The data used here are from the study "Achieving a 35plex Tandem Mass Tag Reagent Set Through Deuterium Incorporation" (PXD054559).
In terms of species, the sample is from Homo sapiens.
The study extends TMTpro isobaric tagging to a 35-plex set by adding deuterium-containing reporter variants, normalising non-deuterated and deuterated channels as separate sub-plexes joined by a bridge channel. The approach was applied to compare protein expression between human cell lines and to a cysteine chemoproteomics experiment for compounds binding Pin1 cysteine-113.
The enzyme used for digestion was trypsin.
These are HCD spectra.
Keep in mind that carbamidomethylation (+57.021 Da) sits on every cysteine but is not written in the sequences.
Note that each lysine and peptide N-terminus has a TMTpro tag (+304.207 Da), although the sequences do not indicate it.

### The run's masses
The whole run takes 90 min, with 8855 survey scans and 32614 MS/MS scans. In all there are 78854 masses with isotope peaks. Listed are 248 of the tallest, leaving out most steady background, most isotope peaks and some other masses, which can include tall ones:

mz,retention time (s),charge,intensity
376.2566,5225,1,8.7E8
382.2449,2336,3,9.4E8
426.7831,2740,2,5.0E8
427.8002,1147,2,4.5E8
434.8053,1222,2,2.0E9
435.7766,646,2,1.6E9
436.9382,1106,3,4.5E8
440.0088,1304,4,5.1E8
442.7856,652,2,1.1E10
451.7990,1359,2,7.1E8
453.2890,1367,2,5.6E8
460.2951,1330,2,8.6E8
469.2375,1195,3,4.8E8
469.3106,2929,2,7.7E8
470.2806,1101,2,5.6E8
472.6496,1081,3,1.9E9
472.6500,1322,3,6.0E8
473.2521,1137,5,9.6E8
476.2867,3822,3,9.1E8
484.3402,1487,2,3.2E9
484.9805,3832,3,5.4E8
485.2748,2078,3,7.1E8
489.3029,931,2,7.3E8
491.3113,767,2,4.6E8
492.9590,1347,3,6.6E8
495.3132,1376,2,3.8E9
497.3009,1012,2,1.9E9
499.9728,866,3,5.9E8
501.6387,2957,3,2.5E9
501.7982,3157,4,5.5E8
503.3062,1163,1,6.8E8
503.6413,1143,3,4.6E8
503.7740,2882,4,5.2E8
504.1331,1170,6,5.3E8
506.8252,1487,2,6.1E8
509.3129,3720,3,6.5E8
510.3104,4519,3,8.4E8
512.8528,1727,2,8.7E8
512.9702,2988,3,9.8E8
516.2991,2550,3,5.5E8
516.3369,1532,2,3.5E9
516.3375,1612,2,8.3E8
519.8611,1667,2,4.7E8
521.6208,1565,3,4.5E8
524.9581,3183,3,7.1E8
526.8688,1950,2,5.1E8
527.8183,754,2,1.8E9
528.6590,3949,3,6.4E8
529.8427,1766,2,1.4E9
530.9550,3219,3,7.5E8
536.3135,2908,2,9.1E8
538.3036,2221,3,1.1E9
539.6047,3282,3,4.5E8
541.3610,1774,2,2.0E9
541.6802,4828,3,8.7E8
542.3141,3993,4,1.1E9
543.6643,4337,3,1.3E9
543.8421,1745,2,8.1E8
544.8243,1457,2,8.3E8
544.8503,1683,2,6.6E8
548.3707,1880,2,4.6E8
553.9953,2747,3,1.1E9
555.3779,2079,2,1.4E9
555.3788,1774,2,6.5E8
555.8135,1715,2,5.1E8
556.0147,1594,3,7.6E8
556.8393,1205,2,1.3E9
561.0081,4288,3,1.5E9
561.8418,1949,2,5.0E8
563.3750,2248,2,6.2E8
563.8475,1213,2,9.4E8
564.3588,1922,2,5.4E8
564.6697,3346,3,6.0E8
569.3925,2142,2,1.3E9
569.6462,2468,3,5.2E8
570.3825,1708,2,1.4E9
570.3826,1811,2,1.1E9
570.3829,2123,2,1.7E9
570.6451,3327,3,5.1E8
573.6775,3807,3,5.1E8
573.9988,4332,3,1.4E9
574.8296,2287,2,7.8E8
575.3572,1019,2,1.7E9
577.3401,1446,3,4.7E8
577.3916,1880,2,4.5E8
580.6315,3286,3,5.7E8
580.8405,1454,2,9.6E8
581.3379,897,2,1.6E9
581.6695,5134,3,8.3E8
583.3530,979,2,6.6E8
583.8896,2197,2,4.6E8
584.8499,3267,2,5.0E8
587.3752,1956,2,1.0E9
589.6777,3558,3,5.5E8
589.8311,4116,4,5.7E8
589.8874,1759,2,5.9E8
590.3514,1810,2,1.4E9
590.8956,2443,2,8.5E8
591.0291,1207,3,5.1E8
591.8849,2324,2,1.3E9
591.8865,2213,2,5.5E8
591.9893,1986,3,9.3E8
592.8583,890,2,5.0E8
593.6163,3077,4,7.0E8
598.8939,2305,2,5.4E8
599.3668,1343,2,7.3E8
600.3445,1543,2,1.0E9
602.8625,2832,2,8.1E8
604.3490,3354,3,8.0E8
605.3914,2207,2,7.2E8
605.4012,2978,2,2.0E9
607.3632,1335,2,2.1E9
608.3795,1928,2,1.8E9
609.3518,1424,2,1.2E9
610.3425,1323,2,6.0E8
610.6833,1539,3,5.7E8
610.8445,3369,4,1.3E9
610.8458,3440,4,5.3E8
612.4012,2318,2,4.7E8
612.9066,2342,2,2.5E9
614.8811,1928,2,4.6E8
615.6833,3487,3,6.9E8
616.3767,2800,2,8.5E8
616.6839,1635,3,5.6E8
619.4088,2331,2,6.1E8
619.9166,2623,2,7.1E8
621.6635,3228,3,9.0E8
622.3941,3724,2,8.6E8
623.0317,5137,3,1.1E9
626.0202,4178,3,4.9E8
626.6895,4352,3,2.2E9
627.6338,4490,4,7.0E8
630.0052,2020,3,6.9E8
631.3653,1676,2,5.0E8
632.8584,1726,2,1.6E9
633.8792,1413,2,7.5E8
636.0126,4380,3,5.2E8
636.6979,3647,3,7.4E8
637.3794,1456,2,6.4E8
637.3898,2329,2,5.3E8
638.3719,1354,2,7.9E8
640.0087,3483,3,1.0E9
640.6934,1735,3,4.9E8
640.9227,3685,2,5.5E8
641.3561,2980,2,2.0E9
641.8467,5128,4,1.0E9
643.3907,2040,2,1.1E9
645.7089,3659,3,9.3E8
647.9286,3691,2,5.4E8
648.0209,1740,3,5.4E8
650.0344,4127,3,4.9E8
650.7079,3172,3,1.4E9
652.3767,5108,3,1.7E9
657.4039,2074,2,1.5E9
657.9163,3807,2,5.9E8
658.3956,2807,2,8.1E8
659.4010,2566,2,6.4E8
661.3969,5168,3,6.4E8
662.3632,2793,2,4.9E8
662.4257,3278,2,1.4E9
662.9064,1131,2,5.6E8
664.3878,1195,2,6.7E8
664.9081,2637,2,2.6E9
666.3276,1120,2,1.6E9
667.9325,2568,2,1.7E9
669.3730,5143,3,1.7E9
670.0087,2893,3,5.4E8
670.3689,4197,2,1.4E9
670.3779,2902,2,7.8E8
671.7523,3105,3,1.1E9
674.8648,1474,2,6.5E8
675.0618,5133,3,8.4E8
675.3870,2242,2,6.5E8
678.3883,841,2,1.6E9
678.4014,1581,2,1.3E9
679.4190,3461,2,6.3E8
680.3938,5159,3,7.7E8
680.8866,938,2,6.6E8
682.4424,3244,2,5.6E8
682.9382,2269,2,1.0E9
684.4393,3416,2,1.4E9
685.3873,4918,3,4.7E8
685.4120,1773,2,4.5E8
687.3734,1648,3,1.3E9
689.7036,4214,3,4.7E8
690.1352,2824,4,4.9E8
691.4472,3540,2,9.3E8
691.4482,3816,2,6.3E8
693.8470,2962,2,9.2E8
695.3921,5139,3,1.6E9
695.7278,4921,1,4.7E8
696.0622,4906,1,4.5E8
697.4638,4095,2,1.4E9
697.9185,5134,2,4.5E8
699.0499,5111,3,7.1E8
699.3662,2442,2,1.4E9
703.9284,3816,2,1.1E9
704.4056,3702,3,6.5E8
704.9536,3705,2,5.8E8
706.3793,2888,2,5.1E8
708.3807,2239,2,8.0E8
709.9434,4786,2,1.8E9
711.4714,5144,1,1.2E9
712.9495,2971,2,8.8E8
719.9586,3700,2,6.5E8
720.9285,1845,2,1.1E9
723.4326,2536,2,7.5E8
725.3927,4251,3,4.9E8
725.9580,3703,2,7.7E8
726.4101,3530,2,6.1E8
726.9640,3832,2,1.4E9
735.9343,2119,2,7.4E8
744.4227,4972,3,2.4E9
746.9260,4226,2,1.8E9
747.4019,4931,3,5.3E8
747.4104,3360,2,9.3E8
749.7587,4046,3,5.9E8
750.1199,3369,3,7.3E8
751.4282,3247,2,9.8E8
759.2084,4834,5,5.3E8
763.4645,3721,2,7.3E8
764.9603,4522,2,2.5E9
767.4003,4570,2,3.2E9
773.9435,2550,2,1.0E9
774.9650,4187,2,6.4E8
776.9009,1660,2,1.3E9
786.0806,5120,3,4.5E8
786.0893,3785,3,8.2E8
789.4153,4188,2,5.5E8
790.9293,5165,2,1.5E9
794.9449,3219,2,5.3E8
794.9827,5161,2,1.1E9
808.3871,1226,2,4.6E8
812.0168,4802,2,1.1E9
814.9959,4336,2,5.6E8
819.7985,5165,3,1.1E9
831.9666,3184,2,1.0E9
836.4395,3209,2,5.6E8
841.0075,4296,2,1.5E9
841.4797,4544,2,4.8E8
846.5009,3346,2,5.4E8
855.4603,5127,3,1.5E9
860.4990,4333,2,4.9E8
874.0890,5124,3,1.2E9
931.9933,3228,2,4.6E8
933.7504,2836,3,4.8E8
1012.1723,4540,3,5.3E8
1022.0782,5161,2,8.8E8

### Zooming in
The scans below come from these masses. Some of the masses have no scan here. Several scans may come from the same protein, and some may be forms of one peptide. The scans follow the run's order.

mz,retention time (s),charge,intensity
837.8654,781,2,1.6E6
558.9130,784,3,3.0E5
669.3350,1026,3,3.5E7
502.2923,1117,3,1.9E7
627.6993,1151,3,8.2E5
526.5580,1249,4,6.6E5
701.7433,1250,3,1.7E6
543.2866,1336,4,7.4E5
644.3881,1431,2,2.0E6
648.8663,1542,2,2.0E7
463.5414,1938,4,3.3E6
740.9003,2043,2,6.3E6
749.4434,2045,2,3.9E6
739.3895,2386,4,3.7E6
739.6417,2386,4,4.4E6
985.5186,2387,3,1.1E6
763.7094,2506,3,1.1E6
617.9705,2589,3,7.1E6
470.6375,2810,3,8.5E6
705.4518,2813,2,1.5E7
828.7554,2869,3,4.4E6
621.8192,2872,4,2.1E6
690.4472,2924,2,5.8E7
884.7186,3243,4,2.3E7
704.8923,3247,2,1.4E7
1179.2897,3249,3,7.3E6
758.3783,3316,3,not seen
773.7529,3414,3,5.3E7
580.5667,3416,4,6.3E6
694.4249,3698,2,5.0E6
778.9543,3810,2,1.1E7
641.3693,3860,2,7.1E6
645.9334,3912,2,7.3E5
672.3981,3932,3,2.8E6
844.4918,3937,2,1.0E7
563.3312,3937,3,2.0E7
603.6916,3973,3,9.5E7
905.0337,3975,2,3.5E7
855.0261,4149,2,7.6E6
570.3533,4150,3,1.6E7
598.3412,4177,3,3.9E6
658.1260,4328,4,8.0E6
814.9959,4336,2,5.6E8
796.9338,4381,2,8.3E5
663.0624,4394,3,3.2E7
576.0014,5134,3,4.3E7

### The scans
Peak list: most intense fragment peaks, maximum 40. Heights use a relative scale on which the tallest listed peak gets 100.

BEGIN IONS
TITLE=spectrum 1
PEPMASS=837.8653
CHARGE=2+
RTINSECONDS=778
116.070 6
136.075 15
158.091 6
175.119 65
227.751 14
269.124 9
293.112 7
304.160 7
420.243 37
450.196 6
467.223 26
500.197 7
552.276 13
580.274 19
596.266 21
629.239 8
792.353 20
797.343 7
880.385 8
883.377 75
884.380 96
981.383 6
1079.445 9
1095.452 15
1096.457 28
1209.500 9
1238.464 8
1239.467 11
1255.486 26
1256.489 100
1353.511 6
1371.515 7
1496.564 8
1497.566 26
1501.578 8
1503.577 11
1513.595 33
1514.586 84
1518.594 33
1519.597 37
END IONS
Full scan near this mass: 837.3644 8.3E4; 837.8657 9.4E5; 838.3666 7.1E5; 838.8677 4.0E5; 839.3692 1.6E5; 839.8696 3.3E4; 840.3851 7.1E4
Peak labels: y1 = 175.119; y2 = 304.160; y3 = 467.223; y4 = 596.266; y7 = 883.377; y9 = 1095.452; y10 = 1255.486; b1 = 420.243; b2 = 580.274; b4 = 792.353; b7 = 1079.445; y1-NH3 = 158.091; y3-NH3 = 450.196; y8-NH3 = 981.383; y10-NH3 = 1238.464; a2 = 552.276; int PDSAE = 500.197; int PDSAEE = 629.239; imm(Y) = 136.075; y10-NH3 13C = 1239.467
Peptide call: DCPDSAEEYER - 0.99
Protein: Cytoplasmic FMR1-interacting protein 1 (CYFIP1, Q7L576)

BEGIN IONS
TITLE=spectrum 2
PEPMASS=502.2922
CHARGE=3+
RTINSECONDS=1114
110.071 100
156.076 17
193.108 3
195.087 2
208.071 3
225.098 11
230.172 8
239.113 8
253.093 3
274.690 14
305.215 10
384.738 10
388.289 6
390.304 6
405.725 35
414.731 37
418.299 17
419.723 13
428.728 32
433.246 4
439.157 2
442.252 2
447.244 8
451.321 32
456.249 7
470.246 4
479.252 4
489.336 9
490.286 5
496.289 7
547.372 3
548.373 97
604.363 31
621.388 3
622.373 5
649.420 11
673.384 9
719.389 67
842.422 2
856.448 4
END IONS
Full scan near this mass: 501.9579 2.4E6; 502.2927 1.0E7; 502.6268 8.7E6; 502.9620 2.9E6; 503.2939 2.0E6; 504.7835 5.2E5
Peak labels: y1 = 451.321; y2 = 548.373; y2 2+ = 274.690; y3 = 649.420; b4 = 719.389; b5 = 856.448; b5 2+ = 428.728; b6 2+ = 479.252; y4-H2O 2+ = 384.738; b5-H2O 2+ = 419.723; b6-H2O 2+ = 470.246; precursor-H2O 3+ = 496.289; int HT = 239.113; imm(H) = 110.071; cleaved tag = 305.215
Peptide call: VDEAHTPK - 0.95
Protein: Kinase suppressor of Ras 2 (KSR2, Q6VAB6)

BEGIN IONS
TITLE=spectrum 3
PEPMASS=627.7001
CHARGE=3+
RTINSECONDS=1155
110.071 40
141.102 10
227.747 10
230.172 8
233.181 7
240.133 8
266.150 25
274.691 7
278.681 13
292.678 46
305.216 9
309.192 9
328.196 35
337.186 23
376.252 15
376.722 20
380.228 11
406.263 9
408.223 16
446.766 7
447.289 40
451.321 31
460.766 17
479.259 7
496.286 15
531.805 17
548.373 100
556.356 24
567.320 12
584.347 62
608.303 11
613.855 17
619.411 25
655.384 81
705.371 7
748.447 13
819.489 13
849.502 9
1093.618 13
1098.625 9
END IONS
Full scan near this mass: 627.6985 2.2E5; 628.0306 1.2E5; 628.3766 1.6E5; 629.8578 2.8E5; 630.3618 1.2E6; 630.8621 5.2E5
Peak labels: y1 = 451.321; y2 = 548.373; y2 2+ = 274.691; y3 = 619.411; y4 = 748.447; y5 = 819.489; y10 2+ = 613.855; b1 = 376.252; b2 = 447.289; b3 = 584.347; b3 2+ = 292.678; b4 = 655.384; b4 2+ = 328.196; b5 2+ = 376.722; b7 2+ = 460.766; b8 2+ = 496.286; b9 2+ = 531.805; b10 2+ = 567.320; a3 = 556.356; int PAA = 240.133; int APP = 266.150; int APPA = 337.186; int PPAAA = 408.223; int PPAAAA = 479.259; imm(H) = 110.071; cleaved tag = 305.216
Peptide call: AAHAPPAAAAEAPK - 0.99
Protein: Zinc finger protein 865 (ZNF865, P0CJ78)

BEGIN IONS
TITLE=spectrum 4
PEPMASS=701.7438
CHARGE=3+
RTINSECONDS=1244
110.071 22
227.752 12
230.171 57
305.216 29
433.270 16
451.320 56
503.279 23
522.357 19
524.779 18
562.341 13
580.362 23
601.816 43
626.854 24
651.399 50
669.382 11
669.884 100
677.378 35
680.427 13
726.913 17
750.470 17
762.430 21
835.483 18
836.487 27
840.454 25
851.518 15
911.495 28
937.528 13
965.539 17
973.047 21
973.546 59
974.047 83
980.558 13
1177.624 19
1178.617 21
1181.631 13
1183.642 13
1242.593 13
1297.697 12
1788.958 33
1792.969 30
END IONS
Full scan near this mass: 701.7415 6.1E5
Peak labels: y1 = 451.320; y2 = 580.362; y3 = 651.399; y4 = 750.470; y5 = 851.518; y6 = 980.558; b1 = 433.270; b5 2+ = 626.854; b6 2+ = 677.378; b7 2+ = 726.913; b8 2+ = 762.430; cleaved tag = 305.216
Peptide call: QKEEETVAEK - 0.99
Protein: Microtubule-associated protein 9 (MAP9, Q49MG5)

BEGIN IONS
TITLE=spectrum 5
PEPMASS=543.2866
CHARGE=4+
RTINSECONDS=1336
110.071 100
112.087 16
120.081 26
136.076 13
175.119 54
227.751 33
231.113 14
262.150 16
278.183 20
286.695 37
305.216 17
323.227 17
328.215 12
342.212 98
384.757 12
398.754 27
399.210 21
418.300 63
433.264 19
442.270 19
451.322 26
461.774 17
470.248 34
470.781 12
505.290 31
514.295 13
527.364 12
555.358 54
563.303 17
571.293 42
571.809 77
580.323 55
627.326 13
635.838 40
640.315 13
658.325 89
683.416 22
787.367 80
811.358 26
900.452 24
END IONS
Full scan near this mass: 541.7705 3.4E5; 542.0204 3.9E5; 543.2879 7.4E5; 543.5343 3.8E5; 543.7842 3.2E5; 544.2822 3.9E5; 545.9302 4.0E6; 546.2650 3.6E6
Peak labels: y1 = 175.119; y2 = 262.150; y3 = 399.210; y4 = 470.248; y5 = 571.293; y6 = 658.325; y7 = 787.367; y8 = 900.452; b1 = 418.300; b2 = 555.358; b2 2+ = 278.183; b3 = 683.416; b3 2+ = 342.212; b4 2+ = 398.754; b5 2+ = 442.270; b6 2+ = 470.781; b7 2+ = 514.295; b8 2+ = 571.809; b9 2+ = 635.838; y6-H2O = 640.315; b5-H2O 2+ = 433.264; b6-H2O 2+ = 461.774; b7-H2O 2+ = 505.290; b9-NH3 2+ = 627.326; a2 = 527.364; imm(H) = 110.071; imm(R-NH3) = 112.087; cleaved tag = 305.216
Peptide call: LHQLSGSDQLESTAHSR - 0.99
Protein: C-Jun-amino-terminal kinase-interacting protein 4 (SPAG9, O60271)

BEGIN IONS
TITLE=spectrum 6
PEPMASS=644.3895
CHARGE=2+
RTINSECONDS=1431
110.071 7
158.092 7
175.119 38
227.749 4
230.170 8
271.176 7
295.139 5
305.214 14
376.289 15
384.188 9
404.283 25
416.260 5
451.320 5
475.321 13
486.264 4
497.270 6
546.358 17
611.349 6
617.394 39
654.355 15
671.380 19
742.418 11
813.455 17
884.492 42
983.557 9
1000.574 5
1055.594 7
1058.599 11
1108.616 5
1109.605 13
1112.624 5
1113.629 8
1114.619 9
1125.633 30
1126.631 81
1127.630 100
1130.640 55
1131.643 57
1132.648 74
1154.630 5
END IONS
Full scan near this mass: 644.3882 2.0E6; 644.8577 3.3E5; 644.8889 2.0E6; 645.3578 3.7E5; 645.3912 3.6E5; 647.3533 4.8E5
Peak labels: y1 = 175.119; y4 = 416.260; y7 = 671.380; y8 = 742.418; y9 = 813.455; y10 = 884.492; b1 = 404.283; b2 = 475.321; b3 = 546.358; b4 = 617.394; b9 = 1000.574; y1-NH3 = 158.092; y2-NH3 = 271.176; y5-NH3 = 486.264; y7-NH3 = 654.355; a1 = 376.289; int PASGA = 384.188; int PASGAL = 497.270; cleaved tag = 305.214
Peptide call: VAAAPASGALR - 0.99
Protein: ATP synthase F(1) complex subunit beta, mitochondrial (ATP5F1B, P06576)

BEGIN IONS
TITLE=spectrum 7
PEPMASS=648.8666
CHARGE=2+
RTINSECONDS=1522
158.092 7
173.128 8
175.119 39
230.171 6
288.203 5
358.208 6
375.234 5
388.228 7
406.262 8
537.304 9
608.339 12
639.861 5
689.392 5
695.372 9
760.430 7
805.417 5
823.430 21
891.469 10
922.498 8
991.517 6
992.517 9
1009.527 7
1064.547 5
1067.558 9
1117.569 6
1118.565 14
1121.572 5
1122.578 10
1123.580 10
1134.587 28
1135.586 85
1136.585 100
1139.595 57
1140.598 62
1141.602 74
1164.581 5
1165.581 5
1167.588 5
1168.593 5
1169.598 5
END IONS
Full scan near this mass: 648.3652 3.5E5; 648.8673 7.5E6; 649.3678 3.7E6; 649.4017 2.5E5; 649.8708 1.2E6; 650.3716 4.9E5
Peak labels: y1 = 175.119; y2 = 288.203; y3 = 375.234; y6 = 689.392; y7 = 760.430; y8 = 891.469; b1 = 406.262; b2 = 537.304; b3 = 608.339; b4 = 695.372; b5 = 823.430; b6 = 922.498; b7 = 1009.527; y1-NH3 = 158.092; y3-NH3 = 358.208; b5-H2O = 805.417; b7-H2O = 991.517; precursor-H2O 2+ = 639.861
Peptide call: TMASQVSIR - 0.99
Protein: Large ribosomal subunit protein mL45 (MRPL45, Q9BRJ2)

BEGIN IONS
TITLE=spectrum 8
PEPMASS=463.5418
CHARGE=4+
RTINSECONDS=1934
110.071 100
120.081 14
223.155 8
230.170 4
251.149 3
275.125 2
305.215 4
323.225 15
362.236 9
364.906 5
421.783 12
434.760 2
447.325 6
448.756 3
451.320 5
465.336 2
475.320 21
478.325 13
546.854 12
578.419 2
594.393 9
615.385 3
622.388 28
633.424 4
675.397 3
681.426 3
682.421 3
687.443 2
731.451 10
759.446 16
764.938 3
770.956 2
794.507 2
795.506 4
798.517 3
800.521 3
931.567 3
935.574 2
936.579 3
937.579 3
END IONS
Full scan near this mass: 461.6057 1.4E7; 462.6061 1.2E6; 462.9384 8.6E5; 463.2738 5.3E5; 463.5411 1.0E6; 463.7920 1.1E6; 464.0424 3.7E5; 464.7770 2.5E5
Peak labels: no ion series assigned
Peptide call: unidentified

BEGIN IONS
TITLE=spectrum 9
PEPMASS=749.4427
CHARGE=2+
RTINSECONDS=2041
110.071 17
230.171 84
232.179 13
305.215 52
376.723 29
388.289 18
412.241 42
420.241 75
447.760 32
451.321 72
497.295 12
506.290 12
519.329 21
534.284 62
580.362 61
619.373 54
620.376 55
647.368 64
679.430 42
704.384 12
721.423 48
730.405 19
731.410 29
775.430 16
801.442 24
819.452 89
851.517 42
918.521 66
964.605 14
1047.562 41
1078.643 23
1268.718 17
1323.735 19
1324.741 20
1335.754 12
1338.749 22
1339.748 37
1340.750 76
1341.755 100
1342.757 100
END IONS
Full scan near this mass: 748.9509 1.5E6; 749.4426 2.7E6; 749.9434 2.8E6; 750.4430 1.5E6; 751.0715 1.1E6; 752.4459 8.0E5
Peak labels: y1 = 451.321; y2 = 580.362; y3 = 679.430; y5 = 851.517; y6 = 964.605; y7 = 1078.643; b1 = 420.241; b2 = 534.284; b3 = 647.368; b5 = 819.452; b6 = 918.521; b7 = 1047.562; b4-H2O = 730.405; b5-H2O = 801.442; a2 = 506.290; a3 = 619.373; cleaved tag = 305.215
Peptide call: DNLTAVEK - 0.99
Protein: Microtubule-associated protein 9 (MAP9, Q49MG5)

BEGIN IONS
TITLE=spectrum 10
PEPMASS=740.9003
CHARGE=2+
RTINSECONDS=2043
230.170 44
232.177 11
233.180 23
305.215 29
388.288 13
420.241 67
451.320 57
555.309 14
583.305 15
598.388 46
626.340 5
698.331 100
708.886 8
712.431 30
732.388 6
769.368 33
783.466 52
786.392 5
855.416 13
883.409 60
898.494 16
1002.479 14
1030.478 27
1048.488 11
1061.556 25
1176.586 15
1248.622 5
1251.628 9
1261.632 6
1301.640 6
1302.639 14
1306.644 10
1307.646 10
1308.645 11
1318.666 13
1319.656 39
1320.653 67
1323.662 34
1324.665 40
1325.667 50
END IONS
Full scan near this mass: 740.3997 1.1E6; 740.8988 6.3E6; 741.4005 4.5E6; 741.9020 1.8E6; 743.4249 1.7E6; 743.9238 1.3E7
Peak labels: y1 = 451.320; y2 = 598.388; y3 = 712.431; y4 = 783.466; y5 = 898.494; y6 = 1061.556; b1 = 420.241; b2 = 583.305; b3 = 698.331; b4 = 769.368; b5 = 883.409; b6 = 1030.478; a2 = 555.309; a5 = 855.416; a6 = 1002.479; precursor-NH3 2+ = 732.388; cleaved tag = 305.215
Peptide call: DYDANFK - 0.99
Protein: Large ribosomal subunit protein mL45 (MRPL45, Q9BRJ2)

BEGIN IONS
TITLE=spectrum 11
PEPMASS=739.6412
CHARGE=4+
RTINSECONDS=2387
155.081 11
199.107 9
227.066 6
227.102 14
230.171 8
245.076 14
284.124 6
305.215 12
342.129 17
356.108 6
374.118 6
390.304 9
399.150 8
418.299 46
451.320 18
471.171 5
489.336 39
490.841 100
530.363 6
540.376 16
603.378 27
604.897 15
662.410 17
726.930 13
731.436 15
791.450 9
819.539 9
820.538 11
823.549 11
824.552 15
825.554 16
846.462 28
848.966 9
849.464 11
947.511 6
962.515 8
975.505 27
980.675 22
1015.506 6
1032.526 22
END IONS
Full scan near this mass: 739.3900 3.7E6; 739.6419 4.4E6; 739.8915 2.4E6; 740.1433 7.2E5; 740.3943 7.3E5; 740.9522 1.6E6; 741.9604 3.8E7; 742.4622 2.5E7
Peak labels: y1 = 451.320; y3 = 980.675; y3 2+ = 490.841; y4 2+ = 540.376; y5 2+ = 604.897; y6 2+ = 662.410; y7 2+ = 726.930; y8 2+ = 791.450; y9 2+ = 848.966; b1 = 418.299; b2 = 489.336; b3 = 603.378; b4 = 731.436; b5 = 846.462; b6 = 975.505; b7 = 1032.526; b7-NH3 = 1015.506; a1 = 390.304; a6 = 947.511; int GP = 155.081; int PE-CO = 199.107; int DE-H2O = 227.066; int PE = 227.102; int DE = 245.076; int EGP = 284.124; int PED = 342.129; int EDE-H2O = 356.108; int EDE = 374.118; int DEGP = 399.150; int PEDE = 471.171; int PK = 530.363; cleaved tag = 305.215; y9 2+ 13C = 849.464
Peptide call: LANQDEGPEDEEDEVPKK selected as M+1 - 0.99
Protein: Coiled-coil and C2 domain-containing protein 1A (CC2D1A, Q6P1N0)

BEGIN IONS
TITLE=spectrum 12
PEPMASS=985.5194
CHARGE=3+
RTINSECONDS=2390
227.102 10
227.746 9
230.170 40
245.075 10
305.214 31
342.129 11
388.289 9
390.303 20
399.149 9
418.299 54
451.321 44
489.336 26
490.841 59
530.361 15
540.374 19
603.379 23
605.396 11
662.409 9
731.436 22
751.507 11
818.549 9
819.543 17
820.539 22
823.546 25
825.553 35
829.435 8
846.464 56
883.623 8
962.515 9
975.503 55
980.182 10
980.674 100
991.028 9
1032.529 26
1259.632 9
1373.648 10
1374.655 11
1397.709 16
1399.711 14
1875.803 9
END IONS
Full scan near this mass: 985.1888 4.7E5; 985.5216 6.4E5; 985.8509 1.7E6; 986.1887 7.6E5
Peak labels: y1 = 451.321; y2 = 883.623; y3 = 980.674; y3 2+ = 490.841; y4 2+ = 540.374; y6 2+ = 662.409; b1 = 418.299; b2 = 489.336; b3 = 603.379; b4 = 731.436; b5 = 846.464; b6 = 975.503; b7 = 1032.529; b10 = 1373.648; b14 = 1875.803; b5-NH3 = 829.435; a1 = 390.303; int PE = 227.102; int DE = 245.075; int PED = 342.129; int DEGP = 399.149; int PK = 530.361; cleaved tag = 305.214; b10 13C = 1374.655
Peptide call: LANQDEGPEDEEDEVPKK - 0.99
Protein: Coiled-coil and C2 domain-containing protein 1A (CC2D1A, Q6P1N0)

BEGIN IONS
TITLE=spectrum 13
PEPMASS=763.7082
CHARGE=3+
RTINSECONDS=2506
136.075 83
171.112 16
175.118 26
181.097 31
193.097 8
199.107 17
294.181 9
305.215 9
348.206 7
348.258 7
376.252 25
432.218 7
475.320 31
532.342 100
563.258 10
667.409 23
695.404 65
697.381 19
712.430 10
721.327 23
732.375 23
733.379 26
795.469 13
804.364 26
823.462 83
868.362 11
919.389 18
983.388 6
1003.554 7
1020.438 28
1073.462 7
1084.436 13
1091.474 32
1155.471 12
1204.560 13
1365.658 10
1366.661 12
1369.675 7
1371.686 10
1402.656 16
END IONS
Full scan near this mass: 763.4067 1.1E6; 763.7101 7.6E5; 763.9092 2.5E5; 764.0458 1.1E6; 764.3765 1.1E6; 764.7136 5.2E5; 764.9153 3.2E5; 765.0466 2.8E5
Peak labels: y1 = 175.118; y3 = 432.218; y4 = 563.258; y6 = 721.327; y7 = 868.362; y8 = 983.388; y9 = 1084.436; y10 = 1155.471; b1 = 376.252; b2 = 475.320; b3 = 532.342; b4 = 695.404; b5 = 823.462; y7-CH4SO = 804.364; y8-CH4SO = 919.389; y9-CH4SO = 1020.438; y10-CH4SO = 1091.474; y11-CH4SO = 1204.560; y13-CH4SO = 1402.656; b7-H2O = 1003.554; a1 = 348.258; a4 = 667.409; a5 = 795.469; int PT-CO = 171.112; int PT-H2O = 181.097; int PT = 199.107; imm(Y) = 136.075; cleaved tag = 305.215
Peptide call: AVGYQPTLATDM[+15.9949]GTMQER - 0.99
Protein: ATP synthase F(1) complex subunit beta, mitochondrial (ATP5F1B, P06576)

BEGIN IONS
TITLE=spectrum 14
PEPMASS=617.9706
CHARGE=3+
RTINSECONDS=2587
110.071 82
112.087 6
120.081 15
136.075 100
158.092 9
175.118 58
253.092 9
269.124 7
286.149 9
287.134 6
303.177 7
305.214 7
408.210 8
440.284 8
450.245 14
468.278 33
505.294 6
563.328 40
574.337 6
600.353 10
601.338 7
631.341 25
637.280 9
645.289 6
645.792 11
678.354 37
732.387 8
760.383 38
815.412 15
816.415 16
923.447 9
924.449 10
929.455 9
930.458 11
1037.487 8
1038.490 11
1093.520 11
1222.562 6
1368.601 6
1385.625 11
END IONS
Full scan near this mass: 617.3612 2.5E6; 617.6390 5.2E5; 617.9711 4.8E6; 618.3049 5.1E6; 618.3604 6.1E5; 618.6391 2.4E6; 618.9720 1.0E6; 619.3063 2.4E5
Peak labels: y1 = 175.118; y2 = 303.177; y3 = 450.245; y4 = 563.328; y5 = 678.354; y6 = 815.412; y6 2+ = 408.210; y7 = 929.455; b1 = 468.278; b2 = 631.341; b3 = 760.383; b4 = 923.447; b5 = 1037.487; b7 2+ = 645.289; y1-NH3 = 158.092; y2-NH3 = 286.149; b8-NH3 = 1385.625; a1 = 440.284; a3 = 732.387; int HD = 253.092; imm(H) = 110.071; imm(R-NH3) = 112.087; imm(F) = 120.081; imm(Y) = 136.075; cleaved tag = 305.214; b4 13C = 924.449
Peptide call: YYEYNHDLFQR - 0.99
Protein: Protein salvador homolog 1 (SAV1, Q9H4B6)

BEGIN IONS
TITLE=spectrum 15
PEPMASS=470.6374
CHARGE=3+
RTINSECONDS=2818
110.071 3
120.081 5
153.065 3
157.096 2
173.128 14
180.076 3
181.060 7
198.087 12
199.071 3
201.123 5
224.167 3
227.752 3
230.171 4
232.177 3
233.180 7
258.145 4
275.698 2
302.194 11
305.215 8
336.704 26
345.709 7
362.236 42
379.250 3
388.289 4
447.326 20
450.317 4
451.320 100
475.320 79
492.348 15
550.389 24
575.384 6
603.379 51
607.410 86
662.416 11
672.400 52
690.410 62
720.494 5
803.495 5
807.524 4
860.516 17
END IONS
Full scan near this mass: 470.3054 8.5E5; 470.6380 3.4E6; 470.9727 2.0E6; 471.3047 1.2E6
Peak labels: y1 = 451.320; y2 = 550.389; y2 2+ = 275.698; y3 = 607.410; y4 = 720.494; y5 = 807.524; b1 = 362.236; b2 = 475.320; b3 = 603.379; b4 = 690.410; b5 = 803.495; b6 = 860.516; b4-H2O = 672.400; a2 = 447.326; a3 = 575.384; a4 = 662.416; int GV = 157.096; int SL-CO = 173.128; int SL = 201.123; int SLG = 258.145; cleaved tag = 305.215
Peptide call: GIQSLGVK - 0.99
Protein: Protein mono-ADP-ribosyltransferase PARP4 (PARP4, Q9UKK3)

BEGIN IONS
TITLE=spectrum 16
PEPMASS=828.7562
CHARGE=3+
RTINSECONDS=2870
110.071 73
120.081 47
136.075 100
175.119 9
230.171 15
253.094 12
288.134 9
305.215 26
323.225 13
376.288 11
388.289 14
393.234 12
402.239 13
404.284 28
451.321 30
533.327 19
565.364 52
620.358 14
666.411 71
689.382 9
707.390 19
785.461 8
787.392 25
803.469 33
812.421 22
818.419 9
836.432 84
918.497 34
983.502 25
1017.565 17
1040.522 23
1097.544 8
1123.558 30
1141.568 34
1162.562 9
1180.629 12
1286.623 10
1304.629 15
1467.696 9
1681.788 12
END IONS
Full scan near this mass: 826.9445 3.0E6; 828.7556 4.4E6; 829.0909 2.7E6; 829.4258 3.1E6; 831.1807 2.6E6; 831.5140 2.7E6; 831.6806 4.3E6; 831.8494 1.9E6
Peak labels: y1 = 451.321; y2 = 565.364; y3 = 666.411; y4 = 803.469; y4 2+ = 402.239; y5 = 918.497; y6 = 1017.565; y7 = 1180.629; b1 = 404.284; b2 = 533.327; b3 = 620.358; b4 = 707.390; b5 = 836.432; b6 = 983.502; b7 = 1040.522; b8 = 1141.568; b9 = 1304.629; b10 = 1467.696; b12 = 1681.788; y4-H2O = 785.461; y4-H2O 2+ = 393.234; b4-H2O = 689.382; b5-H2O = 818.419; b8-H2O = 1123.558; b9-H2O = 1286.623; a1 = 376.288; int DH = 253.094; imm(H) = 110.071; imm(F) = 120.081; imm(Y) = 136.075; cleaved tag = 305.215
Peptide call: VESSEFGTYYVDHTNK - 0.99
Protein: Protein salvador homolog 1 (SAV1, Q9H4B6)

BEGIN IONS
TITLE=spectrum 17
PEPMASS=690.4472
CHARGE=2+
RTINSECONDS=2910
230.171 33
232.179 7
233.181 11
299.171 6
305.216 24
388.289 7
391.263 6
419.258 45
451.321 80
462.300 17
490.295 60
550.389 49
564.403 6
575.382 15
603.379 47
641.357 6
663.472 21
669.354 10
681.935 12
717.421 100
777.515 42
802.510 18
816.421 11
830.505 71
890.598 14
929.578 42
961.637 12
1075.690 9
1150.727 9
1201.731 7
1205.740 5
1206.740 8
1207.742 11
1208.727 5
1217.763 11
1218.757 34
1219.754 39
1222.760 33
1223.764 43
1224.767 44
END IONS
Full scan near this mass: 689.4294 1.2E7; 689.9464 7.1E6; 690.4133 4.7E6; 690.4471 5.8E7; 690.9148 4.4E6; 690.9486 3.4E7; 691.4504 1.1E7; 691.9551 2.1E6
Peak labels: y1 = 451.321; y2 = 550.389; y3 = 663.472; y4 = 777.515; y5 = 890.598; y6 = 961.637; b1 = 419.258; b2 = 490.295; b3 = 603.379; b4 = 717.421; b5 = 830.505; b6 = 929.578; a1 = 391.263; a2 = 462.300; a3 = 575.382; a5 = 802.510; precursor-NH3 2+ = 681.935; int ALN = 299.171; cleaved tag = 305.216
Peptide call: NALNIVK - 0.99
Protein: C-Jun-amino-terminal kinase-interacting protein 4 (SPAG9, O60271)

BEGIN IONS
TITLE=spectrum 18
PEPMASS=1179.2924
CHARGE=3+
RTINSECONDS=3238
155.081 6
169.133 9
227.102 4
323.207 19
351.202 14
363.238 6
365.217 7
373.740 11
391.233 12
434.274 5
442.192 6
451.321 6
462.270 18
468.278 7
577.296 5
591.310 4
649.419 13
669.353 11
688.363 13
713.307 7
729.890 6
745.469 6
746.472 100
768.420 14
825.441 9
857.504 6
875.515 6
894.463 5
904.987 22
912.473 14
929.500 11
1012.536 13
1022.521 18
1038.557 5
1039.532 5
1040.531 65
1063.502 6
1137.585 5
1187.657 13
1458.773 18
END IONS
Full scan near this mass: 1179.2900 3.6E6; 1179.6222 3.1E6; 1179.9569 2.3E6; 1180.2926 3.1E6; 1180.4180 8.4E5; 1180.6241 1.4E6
Peak labels: y1 = 451.321; y3 = 649.419; y4 = 746.472; y4 2+ = 373.740; y5 = 875.515; y8 = 1187.657; y11 = 1458.773; y11 2+ = 729.890; y15 2+ = 904.987; b1 = 468.278; b4 = 669.353; b5 = 768.420; b6 = 825.441; b7 = 912.473; b8 = 1040.531; b9 = 1137.585; y5-H2O = 857.504; b7-H2O = 894.463; b8-H2O = 1022.521; a8 = 1012.536; int PG = 155.081; int PE = 227.102; int PGPV = 351.202; int PPVA = 365.217; int PPPV = 391.233; int PSQE = 442.192; int PPPVA = 462.270; int PEPGPV = 577.296; int PPVAPE = 591.310
Peptide call: YGGSVGSQPPPVAPEPGPVPSSPSQEPPTK - 0.90
Protein: UBX domain-containing protein 1 (UBXN1, Q04323)

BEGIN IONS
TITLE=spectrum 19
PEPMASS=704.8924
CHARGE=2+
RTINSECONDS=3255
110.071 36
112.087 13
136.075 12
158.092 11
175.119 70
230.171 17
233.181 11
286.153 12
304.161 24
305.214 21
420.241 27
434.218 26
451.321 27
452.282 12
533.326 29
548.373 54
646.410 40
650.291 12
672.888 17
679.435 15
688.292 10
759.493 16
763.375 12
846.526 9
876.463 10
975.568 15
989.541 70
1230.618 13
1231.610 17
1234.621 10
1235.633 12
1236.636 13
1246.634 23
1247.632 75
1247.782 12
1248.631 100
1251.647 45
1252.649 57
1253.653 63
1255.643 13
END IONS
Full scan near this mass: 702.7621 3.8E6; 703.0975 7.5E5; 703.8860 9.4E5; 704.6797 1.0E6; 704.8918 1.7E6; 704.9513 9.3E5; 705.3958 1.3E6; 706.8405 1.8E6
Peak labels: y1 = 175.119; y3 = 434.218; y5 = 650.291; y6 = 763.375; y7 = 876.463; y8 = 989.541; b1 = 420.241; b2 = 533.326; b3 = 646.410; b4 = 759.493; b5 = 846.526; b6 = 975.568; y1-NH3 = 158.092; y2-NH3 = 286.153; imm(R-NH3) = 112.087; cleaved tag = 305.214
Peptide call: DLIISEMQR - 0.99
Protein: Rho guanine nucleotide exchange factor 11 (ARHGEF11, O15085)

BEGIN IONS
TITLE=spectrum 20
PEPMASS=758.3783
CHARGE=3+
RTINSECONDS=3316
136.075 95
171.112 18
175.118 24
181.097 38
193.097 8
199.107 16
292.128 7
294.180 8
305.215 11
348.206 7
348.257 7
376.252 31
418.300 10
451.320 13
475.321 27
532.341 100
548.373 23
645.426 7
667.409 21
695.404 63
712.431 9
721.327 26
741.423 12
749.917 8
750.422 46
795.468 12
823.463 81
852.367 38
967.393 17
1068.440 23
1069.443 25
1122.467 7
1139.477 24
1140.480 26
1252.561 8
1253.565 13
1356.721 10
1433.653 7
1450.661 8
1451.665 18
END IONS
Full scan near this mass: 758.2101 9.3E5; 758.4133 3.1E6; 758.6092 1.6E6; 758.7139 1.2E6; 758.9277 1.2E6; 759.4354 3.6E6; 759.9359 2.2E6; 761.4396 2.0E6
Against scan 13, this peptide measures about 15.99 Da lighter. The peaks in common include that scan's b1, b2, b3, b4, b5, y1 and y6. Shifted by that mass: that scan's y7 to 852.367, y8 to 967.393, y9 to 1068.440, y10 to 1139.477.
Peak labels: y1 = 175.118; y6 = 721.327; y7 = 852.367; y8 = 967.393; y9 = 1068.440; y10 = 1139.477; y11 = 1252.561; y13 = 1450.661; b1 = 376.252; b2 = 475.321; b3 = 532.341; b4 = 695.404; b5 = 823.463; a1 = 348.257; a4 = 667.409; a5 = 795.468; int PT-CO = 171.112; int PT-H2O = 181.097; int PT = 199.107; int YQ = 292.128; imm(Y) = 136.075; cleaved tag = 305.215; y9 13C = 1069.443; y10 13C = 1140.480; y11 13C = 1253.565
Peptide call: AVGYQPTLATDMGTMQER - 0.99
Protein: ATP synthase F(1) complex subunit beta, mitochondrial (ATP5F1B, P06576)

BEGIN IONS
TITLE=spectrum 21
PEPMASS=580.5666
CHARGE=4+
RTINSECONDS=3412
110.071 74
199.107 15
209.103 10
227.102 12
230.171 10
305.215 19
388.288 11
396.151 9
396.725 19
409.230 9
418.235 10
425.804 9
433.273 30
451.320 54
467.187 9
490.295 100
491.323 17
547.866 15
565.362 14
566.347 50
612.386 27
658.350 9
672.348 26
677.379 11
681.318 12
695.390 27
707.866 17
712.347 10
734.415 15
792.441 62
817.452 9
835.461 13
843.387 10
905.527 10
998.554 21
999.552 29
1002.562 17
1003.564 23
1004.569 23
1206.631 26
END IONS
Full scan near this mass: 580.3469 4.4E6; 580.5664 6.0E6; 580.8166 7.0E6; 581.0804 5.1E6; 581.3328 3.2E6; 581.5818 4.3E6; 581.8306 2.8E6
Peak labels: y1 = 451.320; y2 = 566.347; y3 = 695.390; y4 = 792.441; y4 2+ = 396.725; y5 = 905.527; b1 = 433.273; b2 = 490.295; b4 = 734.415; b5 = 835.461; b8 = 1206.631; b9 2+ = 672.348; b10 2+ = 707.866; y3-H2O = 677.379; b5-H2O = 817.452; int PE-CO = 199.107; int HA = 209.103; int PE = 227.102; int EEH = 396.151; int EEHA = 467.187; imm(H) = 110.071; cleaved tag = 305.215
Peptide call: QGPFTLEEHALPEDK - 0.99
Protein: Pseudouridylate synthase TRUB1 (TRUB1, Q8WWH5)

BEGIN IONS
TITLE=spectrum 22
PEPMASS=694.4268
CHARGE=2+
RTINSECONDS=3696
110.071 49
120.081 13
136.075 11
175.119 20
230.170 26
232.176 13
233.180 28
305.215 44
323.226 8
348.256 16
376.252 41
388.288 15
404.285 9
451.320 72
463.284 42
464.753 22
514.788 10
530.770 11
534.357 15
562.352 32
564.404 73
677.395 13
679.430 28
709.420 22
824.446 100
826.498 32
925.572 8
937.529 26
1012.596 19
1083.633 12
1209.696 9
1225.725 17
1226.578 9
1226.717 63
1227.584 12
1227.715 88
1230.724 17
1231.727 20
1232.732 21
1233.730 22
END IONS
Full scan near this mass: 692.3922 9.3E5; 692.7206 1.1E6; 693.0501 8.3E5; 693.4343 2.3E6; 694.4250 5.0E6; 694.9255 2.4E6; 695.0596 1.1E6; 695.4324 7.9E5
Peak labels: y1 = 451.320; y2 = 564.404; y3 = 679.430; y4 = 826.498; y5 = 925.572; y6 = 1012.596; b1 = 376.252; b2 = 463.284; b3 = 562.352; b4 = 709.420; b5 = 824.446; b6 = 937.529; a1 = 348.256; a3 = 534.357; imm(F) = 120.081; cleaved tag = 305.215
Peptide call: ASVFDLK - 0.99
Protein: Solute carrier family 67 member A1 (SLC67A1, Q96BI1)

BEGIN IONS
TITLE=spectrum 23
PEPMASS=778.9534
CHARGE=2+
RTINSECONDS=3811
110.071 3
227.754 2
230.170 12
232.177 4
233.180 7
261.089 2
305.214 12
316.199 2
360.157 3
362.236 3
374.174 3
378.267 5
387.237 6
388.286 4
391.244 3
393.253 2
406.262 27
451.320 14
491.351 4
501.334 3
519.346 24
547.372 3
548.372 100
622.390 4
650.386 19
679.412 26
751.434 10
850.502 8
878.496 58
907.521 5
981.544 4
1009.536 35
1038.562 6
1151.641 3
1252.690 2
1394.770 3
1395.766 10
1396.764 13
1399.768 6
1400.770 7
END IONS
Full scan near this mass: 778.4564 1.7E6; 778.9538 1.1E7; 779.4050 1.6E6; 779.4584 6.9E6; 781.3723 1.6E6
Peak labels: y1 = 451.320; y2 = 548.372; y3 = 679.412; y5 = 907.521; y6 = 1038.562; y7 = 1151.641; b1 = 406.262; b2 = 519.346; b3 = 650.386; b5 = 878.496; b6 = 1009.536; b2-H2O = 501.334; a1 = 378.267; a2 = 491.351; a3 = 622.390; a5 = 850.502; a6 = 981.544; int ME = 261.089; int MEV = 360.157; int LME = 374.174; cleaved tag = 305.214
Peptide call: TLMEVMPK - 0.99
Protein: Cytoplasmic FMR1-interacting protein 1 (CYFIP1, Q7L576)

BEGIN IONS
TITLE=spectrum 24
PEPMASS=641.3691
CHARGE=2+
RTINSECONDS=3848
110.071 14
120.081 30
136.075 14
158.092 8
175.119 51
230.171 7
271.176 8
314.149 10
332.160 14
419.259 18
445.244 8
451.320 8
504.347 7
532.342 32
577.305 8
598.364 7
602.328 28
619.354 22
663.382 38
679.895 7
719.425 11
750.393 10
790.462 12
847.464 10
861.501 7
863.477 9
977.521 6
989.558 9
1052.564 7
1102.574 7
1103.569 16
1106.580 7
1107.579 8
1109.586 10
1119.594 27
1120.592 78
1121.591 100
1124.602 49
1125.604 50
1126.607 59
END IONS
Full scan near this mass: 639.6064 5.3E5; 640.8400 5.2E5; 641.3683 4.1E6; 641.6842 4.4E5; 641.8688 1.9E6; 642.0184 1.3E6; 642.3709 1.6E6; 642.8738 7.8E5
Peak labels: y1 = 175.119; y5 = 619.354; y6 = 750.393; y7 = 863.477; b1 = 419.259; b2 = 532.342; b3 = 663.382; b5 = 847.464; y1-NH3 = 158.092; y2-NH3 = 271.176; y5-NH3 = 602.328; a2 = 504.347; int PSF-H2O = 314.149; int PSF = 332.160; int PSFI = 445.244; imm(F) = 120.081
Peptide call: NLMPSFIR - 0.99
Protein: Protein salvador homolog 1 (SAV1, Q9H4B6)

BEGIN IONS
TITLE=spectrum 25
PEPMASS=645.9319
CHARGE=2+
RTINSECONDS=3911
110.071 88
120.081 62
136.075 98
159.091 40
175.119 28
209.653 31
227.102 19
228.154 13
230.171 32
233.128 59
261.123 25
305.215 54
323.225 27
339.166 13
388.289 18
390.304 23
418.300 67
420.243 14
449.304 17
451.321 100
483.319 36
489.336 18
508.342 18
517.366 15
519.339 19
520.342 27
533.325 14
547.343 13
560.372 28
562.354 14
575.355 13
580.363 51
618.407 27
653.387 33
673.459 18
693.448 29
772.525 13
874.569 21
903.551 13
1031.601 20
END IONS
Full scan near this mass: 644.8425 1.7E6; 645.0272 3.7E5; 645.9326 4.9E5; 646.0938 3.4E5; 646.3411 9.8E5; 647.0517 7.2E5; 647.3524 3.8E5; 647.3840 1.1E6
Peak labels: no ion series assigned
Peptide call: unknown

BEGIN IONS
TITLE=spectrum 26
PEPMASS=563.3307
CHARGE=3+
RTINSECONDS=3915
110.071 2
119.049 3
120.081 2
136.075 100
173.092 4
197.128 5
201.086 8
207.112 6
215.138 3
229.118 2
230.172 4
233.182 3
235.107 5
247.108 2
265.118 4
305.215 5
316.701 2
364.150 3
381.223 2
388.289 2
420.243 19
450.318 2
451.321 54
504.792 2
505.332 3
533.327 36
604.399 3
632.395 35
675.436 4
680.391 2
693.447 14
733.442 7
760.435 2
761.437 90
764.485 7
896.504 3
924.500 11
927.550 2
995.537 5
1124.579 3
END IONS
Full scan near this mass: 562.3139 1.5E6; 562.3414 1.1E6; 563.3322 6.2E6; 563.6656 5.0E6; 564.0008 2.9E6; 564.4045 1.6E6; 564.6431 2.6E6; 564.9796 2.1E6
Peak labels: y1 = 451.321; y3 = 693.447; y4 = 764.485; y5 = 927.550; b1 = 420.243; b2 = 533.327; b3 = 632.395; b4 = 761.437; b5 = 924.500; b6 = 995.537; b7 = 1124.579; y3-H2O = 675.436; a2 = 505.332; a3 = 604.399; a4 = 733.442; a5 = 896.504; int AE-CO = 173.092; int AE = 201.086; int YA-CO = 207.112; int VE = 229.118; int YA = 235.107; int EYA = 364.150; imm(Y) = 136.075; cleaved tag = 305.215
Peptide call: DIVEYAELK - 0.99
Protein: Cytoplasmic FMR1-interacting protein 1 (CYFIP1, Q7L576)

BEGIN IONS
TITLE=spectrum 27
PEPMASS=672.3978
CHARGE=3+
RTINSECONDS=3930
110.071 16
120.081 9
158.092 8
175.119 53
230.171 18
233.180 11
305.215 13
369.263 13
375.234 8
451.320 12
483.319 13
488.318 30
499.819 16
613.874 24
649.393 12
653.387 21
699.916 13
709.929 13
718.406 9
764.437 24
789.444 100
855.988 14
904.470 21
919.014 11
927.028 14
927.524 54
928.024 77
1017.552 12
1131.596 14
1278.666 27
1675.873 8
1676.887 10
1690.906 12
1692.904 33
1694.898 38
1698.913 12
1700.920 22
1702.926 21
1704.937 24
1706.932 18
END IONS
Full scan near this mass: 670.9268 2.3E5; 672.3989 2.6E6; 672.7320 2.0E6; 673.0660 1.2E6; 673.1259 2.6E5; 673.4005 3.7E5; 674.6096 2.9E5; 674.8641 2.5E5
Peak labels: y1 = 175.119; y3 = 375.234; y4 = 488.318; y6 = 718.406; y7 = 789.444; y8 = 904.470; y9 = 1017.552; y10 = 1131.596; y11 = 1278.666; b1 2+ = 369.263; b3 2+ = 499.819; b5 2+ = 613.874; b6 2+ = 649.393; b7 2+ = 699.916; b8 2+ = 764.437; y1-NH3 = 158.092; b10-NH3 2+ = 855.988; imm(F) = 120.081; cleaved tag = 305.215
Peptide call: KFNLDATELSIR - 0.99
Protein: Syntaxin-6 (STX6, O43752)

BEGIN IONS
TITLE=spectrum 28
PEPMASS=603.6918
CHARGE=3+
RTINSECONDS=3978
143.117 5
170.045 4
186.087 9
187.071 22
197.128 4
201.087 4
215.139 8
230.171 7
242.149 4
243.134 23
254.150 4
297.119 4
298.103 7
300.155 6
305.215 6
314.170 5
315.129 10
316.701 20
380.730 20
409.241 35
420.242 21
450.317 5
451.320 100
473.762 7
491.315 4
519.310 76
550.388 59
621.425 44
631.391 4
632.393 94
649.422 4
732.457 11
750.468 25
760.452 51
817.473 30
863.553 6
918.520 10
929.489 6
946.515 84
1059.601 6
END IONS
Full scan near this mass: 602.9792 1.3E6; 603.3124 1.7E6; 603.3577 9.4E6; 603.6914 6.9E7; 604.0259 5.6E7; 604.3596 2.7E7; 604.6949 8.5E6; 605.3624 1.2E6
Peak labels: y1 = 451.320; y2 = 550.388; y3 = 621.425; y4 = 750.468; y5 = 863.553; b1 = 420.242; b2 = 519.310; b3 = 632.393; b4 = 760.452; b5 = 817.473; b6 = 946.515; b7 = 1059.601; y4-H2O = 732.457; b6-NH3 = 929.489; a2 = 491.315; a6 = 918.520; int QG = 186.087; int GE = 187.071; int EA = 201.087; int EL-CO = 215.139; int LQ = 242.149; int EL = 243.134; int QGE-H2O = 297.119; int GEL = 300.155; int LEA = 314.170; int QGE = 315.129; cleaved tag = 305.215
Peptide call: DVLQGELEAVK - 0.99
Protein: C-Jun-amino-terminal kinase-interacting protein 4 (SPAG9, O60271)

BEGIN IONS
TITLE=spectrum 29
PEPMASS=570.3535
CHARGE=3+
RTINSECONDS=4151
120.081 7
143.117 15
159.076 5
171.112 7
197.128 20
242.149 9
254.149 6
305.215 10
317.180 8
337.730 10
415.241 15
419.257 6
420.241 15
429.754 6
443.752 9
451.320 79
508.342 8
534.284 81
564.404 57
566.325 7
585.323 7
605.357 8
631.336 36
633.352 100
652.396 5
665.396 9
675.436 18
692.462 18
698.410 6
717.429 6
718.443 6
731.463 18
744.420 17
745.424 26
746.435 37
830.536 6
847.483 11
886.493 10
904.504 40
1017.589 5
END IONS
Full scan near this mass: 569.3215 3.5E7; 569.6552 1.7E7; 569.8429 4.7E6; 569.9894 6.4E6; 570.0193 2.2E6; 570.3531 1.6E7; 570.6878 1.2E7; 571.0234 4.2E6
Peak labels: y1 = 451.320; y2 = 564.404; y3 = 692.462; b1 = 419.257; b2 = 534.284; b3 = 633.352; b4 = 746.435; b5 = 847.483; b6 = 904.504; b7 = 1017.589; y3-NH3 = 675.436; b6-H2O = 886.493; a3 = 605.357; a4 = 718.443; int GL-CO = 143.117; int TG = 159.076; int GL = 171.112; int LQ = 242.149; cleaved tag = 305.215
Peptide call: NDVLTGLQLK - 0.99
Protein: Sterile alpha motif domain-containing protein 13 (SAMD13, Q5VXD3)

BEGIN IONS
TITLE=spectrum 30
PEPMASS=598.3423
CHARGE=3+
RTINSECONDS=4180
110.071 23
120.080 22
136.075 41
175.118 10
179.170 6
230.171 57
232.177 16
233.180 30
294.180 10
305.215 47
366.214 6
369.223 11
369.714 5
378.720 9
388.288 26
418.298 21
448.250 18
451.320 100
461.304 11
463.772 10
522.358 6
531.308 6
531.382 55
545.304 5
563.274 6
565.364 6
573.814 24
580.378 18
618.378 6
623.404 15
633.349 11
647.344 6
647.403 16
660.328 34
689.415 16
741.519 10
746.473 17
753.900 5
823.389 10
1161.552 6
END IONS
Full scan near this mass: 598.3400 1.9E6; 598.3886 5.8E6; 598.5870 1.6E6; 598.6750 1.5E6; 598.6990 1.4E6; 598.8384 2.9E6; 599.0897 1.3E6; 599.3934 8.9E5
Peak labels: y1 = 175.118; y4 = 448.250; y5 = 563.274; y6 = 660.328; y7 = 823.389; b1 = 418.298; b2 = 531.382; b4 = 741.519; imm(Y) = 136.075; cleaved tag = 305.215
Peptide call: LLPLTQYPDSSVR - 0.99
Protein: Protein HGH1 homolog (HGH1, Q9BTY7)

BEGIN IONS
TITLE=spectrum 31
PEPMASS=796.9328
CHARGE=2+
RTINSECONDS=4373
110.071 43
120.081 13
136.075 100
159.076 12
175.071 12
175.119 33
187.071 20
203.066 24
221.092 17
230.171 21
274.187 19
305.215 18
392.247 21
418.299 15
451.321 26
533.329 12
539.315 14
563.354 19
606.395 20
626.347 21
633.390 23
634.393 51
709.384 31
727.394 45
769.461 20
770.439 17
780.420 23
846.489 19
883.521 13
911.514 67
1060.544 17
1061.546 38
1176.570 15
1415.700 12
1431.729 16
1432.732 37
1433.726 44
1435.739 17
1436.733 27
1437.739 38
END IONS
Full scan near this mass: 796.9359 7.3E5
Peak labels: y1 = 175.119; y2 = 274.187; y9 = 1060.544; b1 = 418.299; b2 = 533.329; b5 = 846.489; cleaved tag = 305.215
Peptide call: LDALEIACEVR - 0.90
Protein: Coiled-coil and C2 domain-containing protein 1A (CC2D1A, Q6P1N0)

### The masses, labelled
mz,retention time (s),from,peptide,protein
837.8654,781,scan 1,DCPDSAEEYER,CYFIP1
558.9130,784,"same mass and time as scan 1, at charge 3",DCPDSAEEYER,CYFIP1
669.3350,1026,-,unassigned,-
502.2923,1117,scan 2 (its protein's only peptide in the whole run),VDEAHTPK,KSR2 (rests on one peptide)
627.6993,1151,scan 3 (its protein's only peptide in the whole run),AAHAPPAAAAEAPK,ZNF865 (rests on one peptide)
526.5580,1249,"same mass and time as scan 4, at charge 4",QKEEETVAEK,MAP9
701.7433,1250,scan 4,QKEEETVAEK,MAP9
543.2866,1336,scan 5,LHQLSGSDQLESTAHSR,SPAG9
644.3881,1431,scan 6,VAAAPASGALR,ATP5F1B
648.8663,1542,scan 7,TMASQVSIR,MRPL45
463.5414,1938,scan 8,unassigned,-
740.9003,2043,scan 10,DYDANFK,MRPL45
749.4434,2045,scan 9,DNLTAVEK,MAP9
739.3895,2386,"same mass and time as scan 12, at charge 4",LANQDEGPEDEEDEVPKK,CC2D1A
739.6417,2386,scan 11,LANQDEGPEDEEDEVPKK selected as M+1,CC2D1A
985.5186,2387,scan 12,LANQDEGPEDEEDEVPKK,CC2D1A
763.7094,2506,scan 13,AVGYQPTLATDM[+15.9949]GTMQER,ATP5F1B
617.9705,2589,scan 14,YYEYNHDLFQR,SAV1
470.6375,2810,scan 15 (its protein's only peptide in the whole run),GIQSLGVK,PARP4 (rests on one peptide)
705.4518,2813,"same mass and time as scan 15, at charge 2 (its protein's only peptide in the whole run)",GIQSLGVK,PARP4 (rests on one peptide)
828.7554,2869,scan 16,VESSEFGTYYVDHTNK,SAV1
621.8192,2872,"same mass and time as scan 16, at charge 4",VESSEFGTYYVDHTNK,SAV1
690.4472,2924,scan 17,NALNIVK,SPAG9
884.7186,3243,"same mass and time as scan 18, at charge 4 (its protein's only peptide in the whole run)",YGGSVGSQPPPVAPEPGPVPSSPSQEPPTK,UBXN1 (rests on one peptide)
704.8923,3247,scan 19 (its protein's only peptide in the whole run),DLIISEMQR,ARHGEF11 (rests on one peptide)
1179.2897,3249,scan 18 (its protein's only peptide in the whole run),YGGSVGSQPPPVAPEPGPVPSSPSQEPPTK,UBXN1 (rests on one peptide)
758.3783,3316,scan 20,AVGYQPTLATDMGTMQER,ATP5F1B
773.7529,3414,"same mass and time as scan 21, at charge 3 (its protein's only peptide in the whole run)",QGPFTLEEHALPEDK,TRUB1 (rests on one peptide)
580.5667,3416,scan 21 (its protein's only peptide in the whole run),QGPFTLEEHALPEDK,TRUB1 (rests on one peptide)
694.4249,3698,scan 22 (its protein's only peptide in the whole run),ASVFDLK,SLC67A1 (rests on one peptide)
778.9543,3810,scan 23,TLMEVMPK,CYFIP1
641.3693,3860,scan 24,NLMPSFIR,SAV1
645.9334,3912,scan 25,unassigned,-
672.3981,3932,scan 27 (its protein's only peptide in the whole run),KFNLDATELSIR,STX6 (rests on one peptide)
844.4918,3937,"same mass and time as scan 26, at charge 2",DIVEYAELK,CYFIP1
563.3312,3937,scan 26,DIVEYAELK,CYFIP1
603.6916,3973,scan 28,DVLQGELEAVK,SPAG9
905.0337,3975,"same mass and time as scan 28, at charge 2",DVLQGELEAVK,SPAG9
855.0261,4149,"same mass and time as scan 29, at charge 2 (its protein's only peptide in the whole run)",NDVLTGLQLK,SAMD13 (rests on one peptide)
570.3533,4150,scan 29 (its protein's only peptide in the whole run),NDVLTGLQLK,SAMD13 (rests on one peptide)
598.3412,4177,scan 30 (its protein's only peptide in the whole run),LLPLTQYPDSSVR,HGH1 (rests on one peptide)
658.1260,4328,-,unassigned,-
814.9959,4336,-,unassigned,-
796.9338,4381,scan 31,LDALEIACEVR,CC2D1A
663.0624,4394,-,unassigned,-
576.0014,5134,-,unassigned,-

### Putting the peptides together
- Scans 1, 23 and 26: 3 peptides of Cytoplasmic FMR1-interacting protein 1 (CYFIP1, Q7L576). These scans cover residues 427-437, 951-958 and 982-990 of its 1253 residues.
- Scans 4 and 9: 2 peptides of Microtubule-associated protein 9 (MAP9, Q49MG5). These scans cover residues 543-552 and 555-562 of its 647 residues.
- Scans 5, 17 and 28: 3 peptides of C-Jun-amino-terminal kinase-interacting protein 4 (SPAG9, O60271). These scans cover residues 179-195, 425-431 and 446-456 of its 1321 residues.
- Scans 6, 13 and 20: 2 peptides of ATP synthase F(1) complex subunit beta, mitochondrial (ATP5F1B, P06576). These scans cover residues 8-18 and 328-345 of its 529 residues.
- Scans 7 and 10: 2 peptides of Large ribosomal subunit protein mL45 (MRPL45, Q9BRJ2). These scans cover residues 115-123 and 127-133 of its 306 residues.
- Scans 11, 12 and 31: 2 peptides of Coiled-coil and C2 domain-containing protein 1A (CC2D1A, Q6P1N0). These scans cover residues 435-452 and 758-768 of its 951 residues.
- Scans 14, 16 and 24: 3 peptides of Protein salvador homolog 1 (SAV1, Q9H4B6). These scans cover residues 32-39, 158-168 and 243-258 of its 383 residues.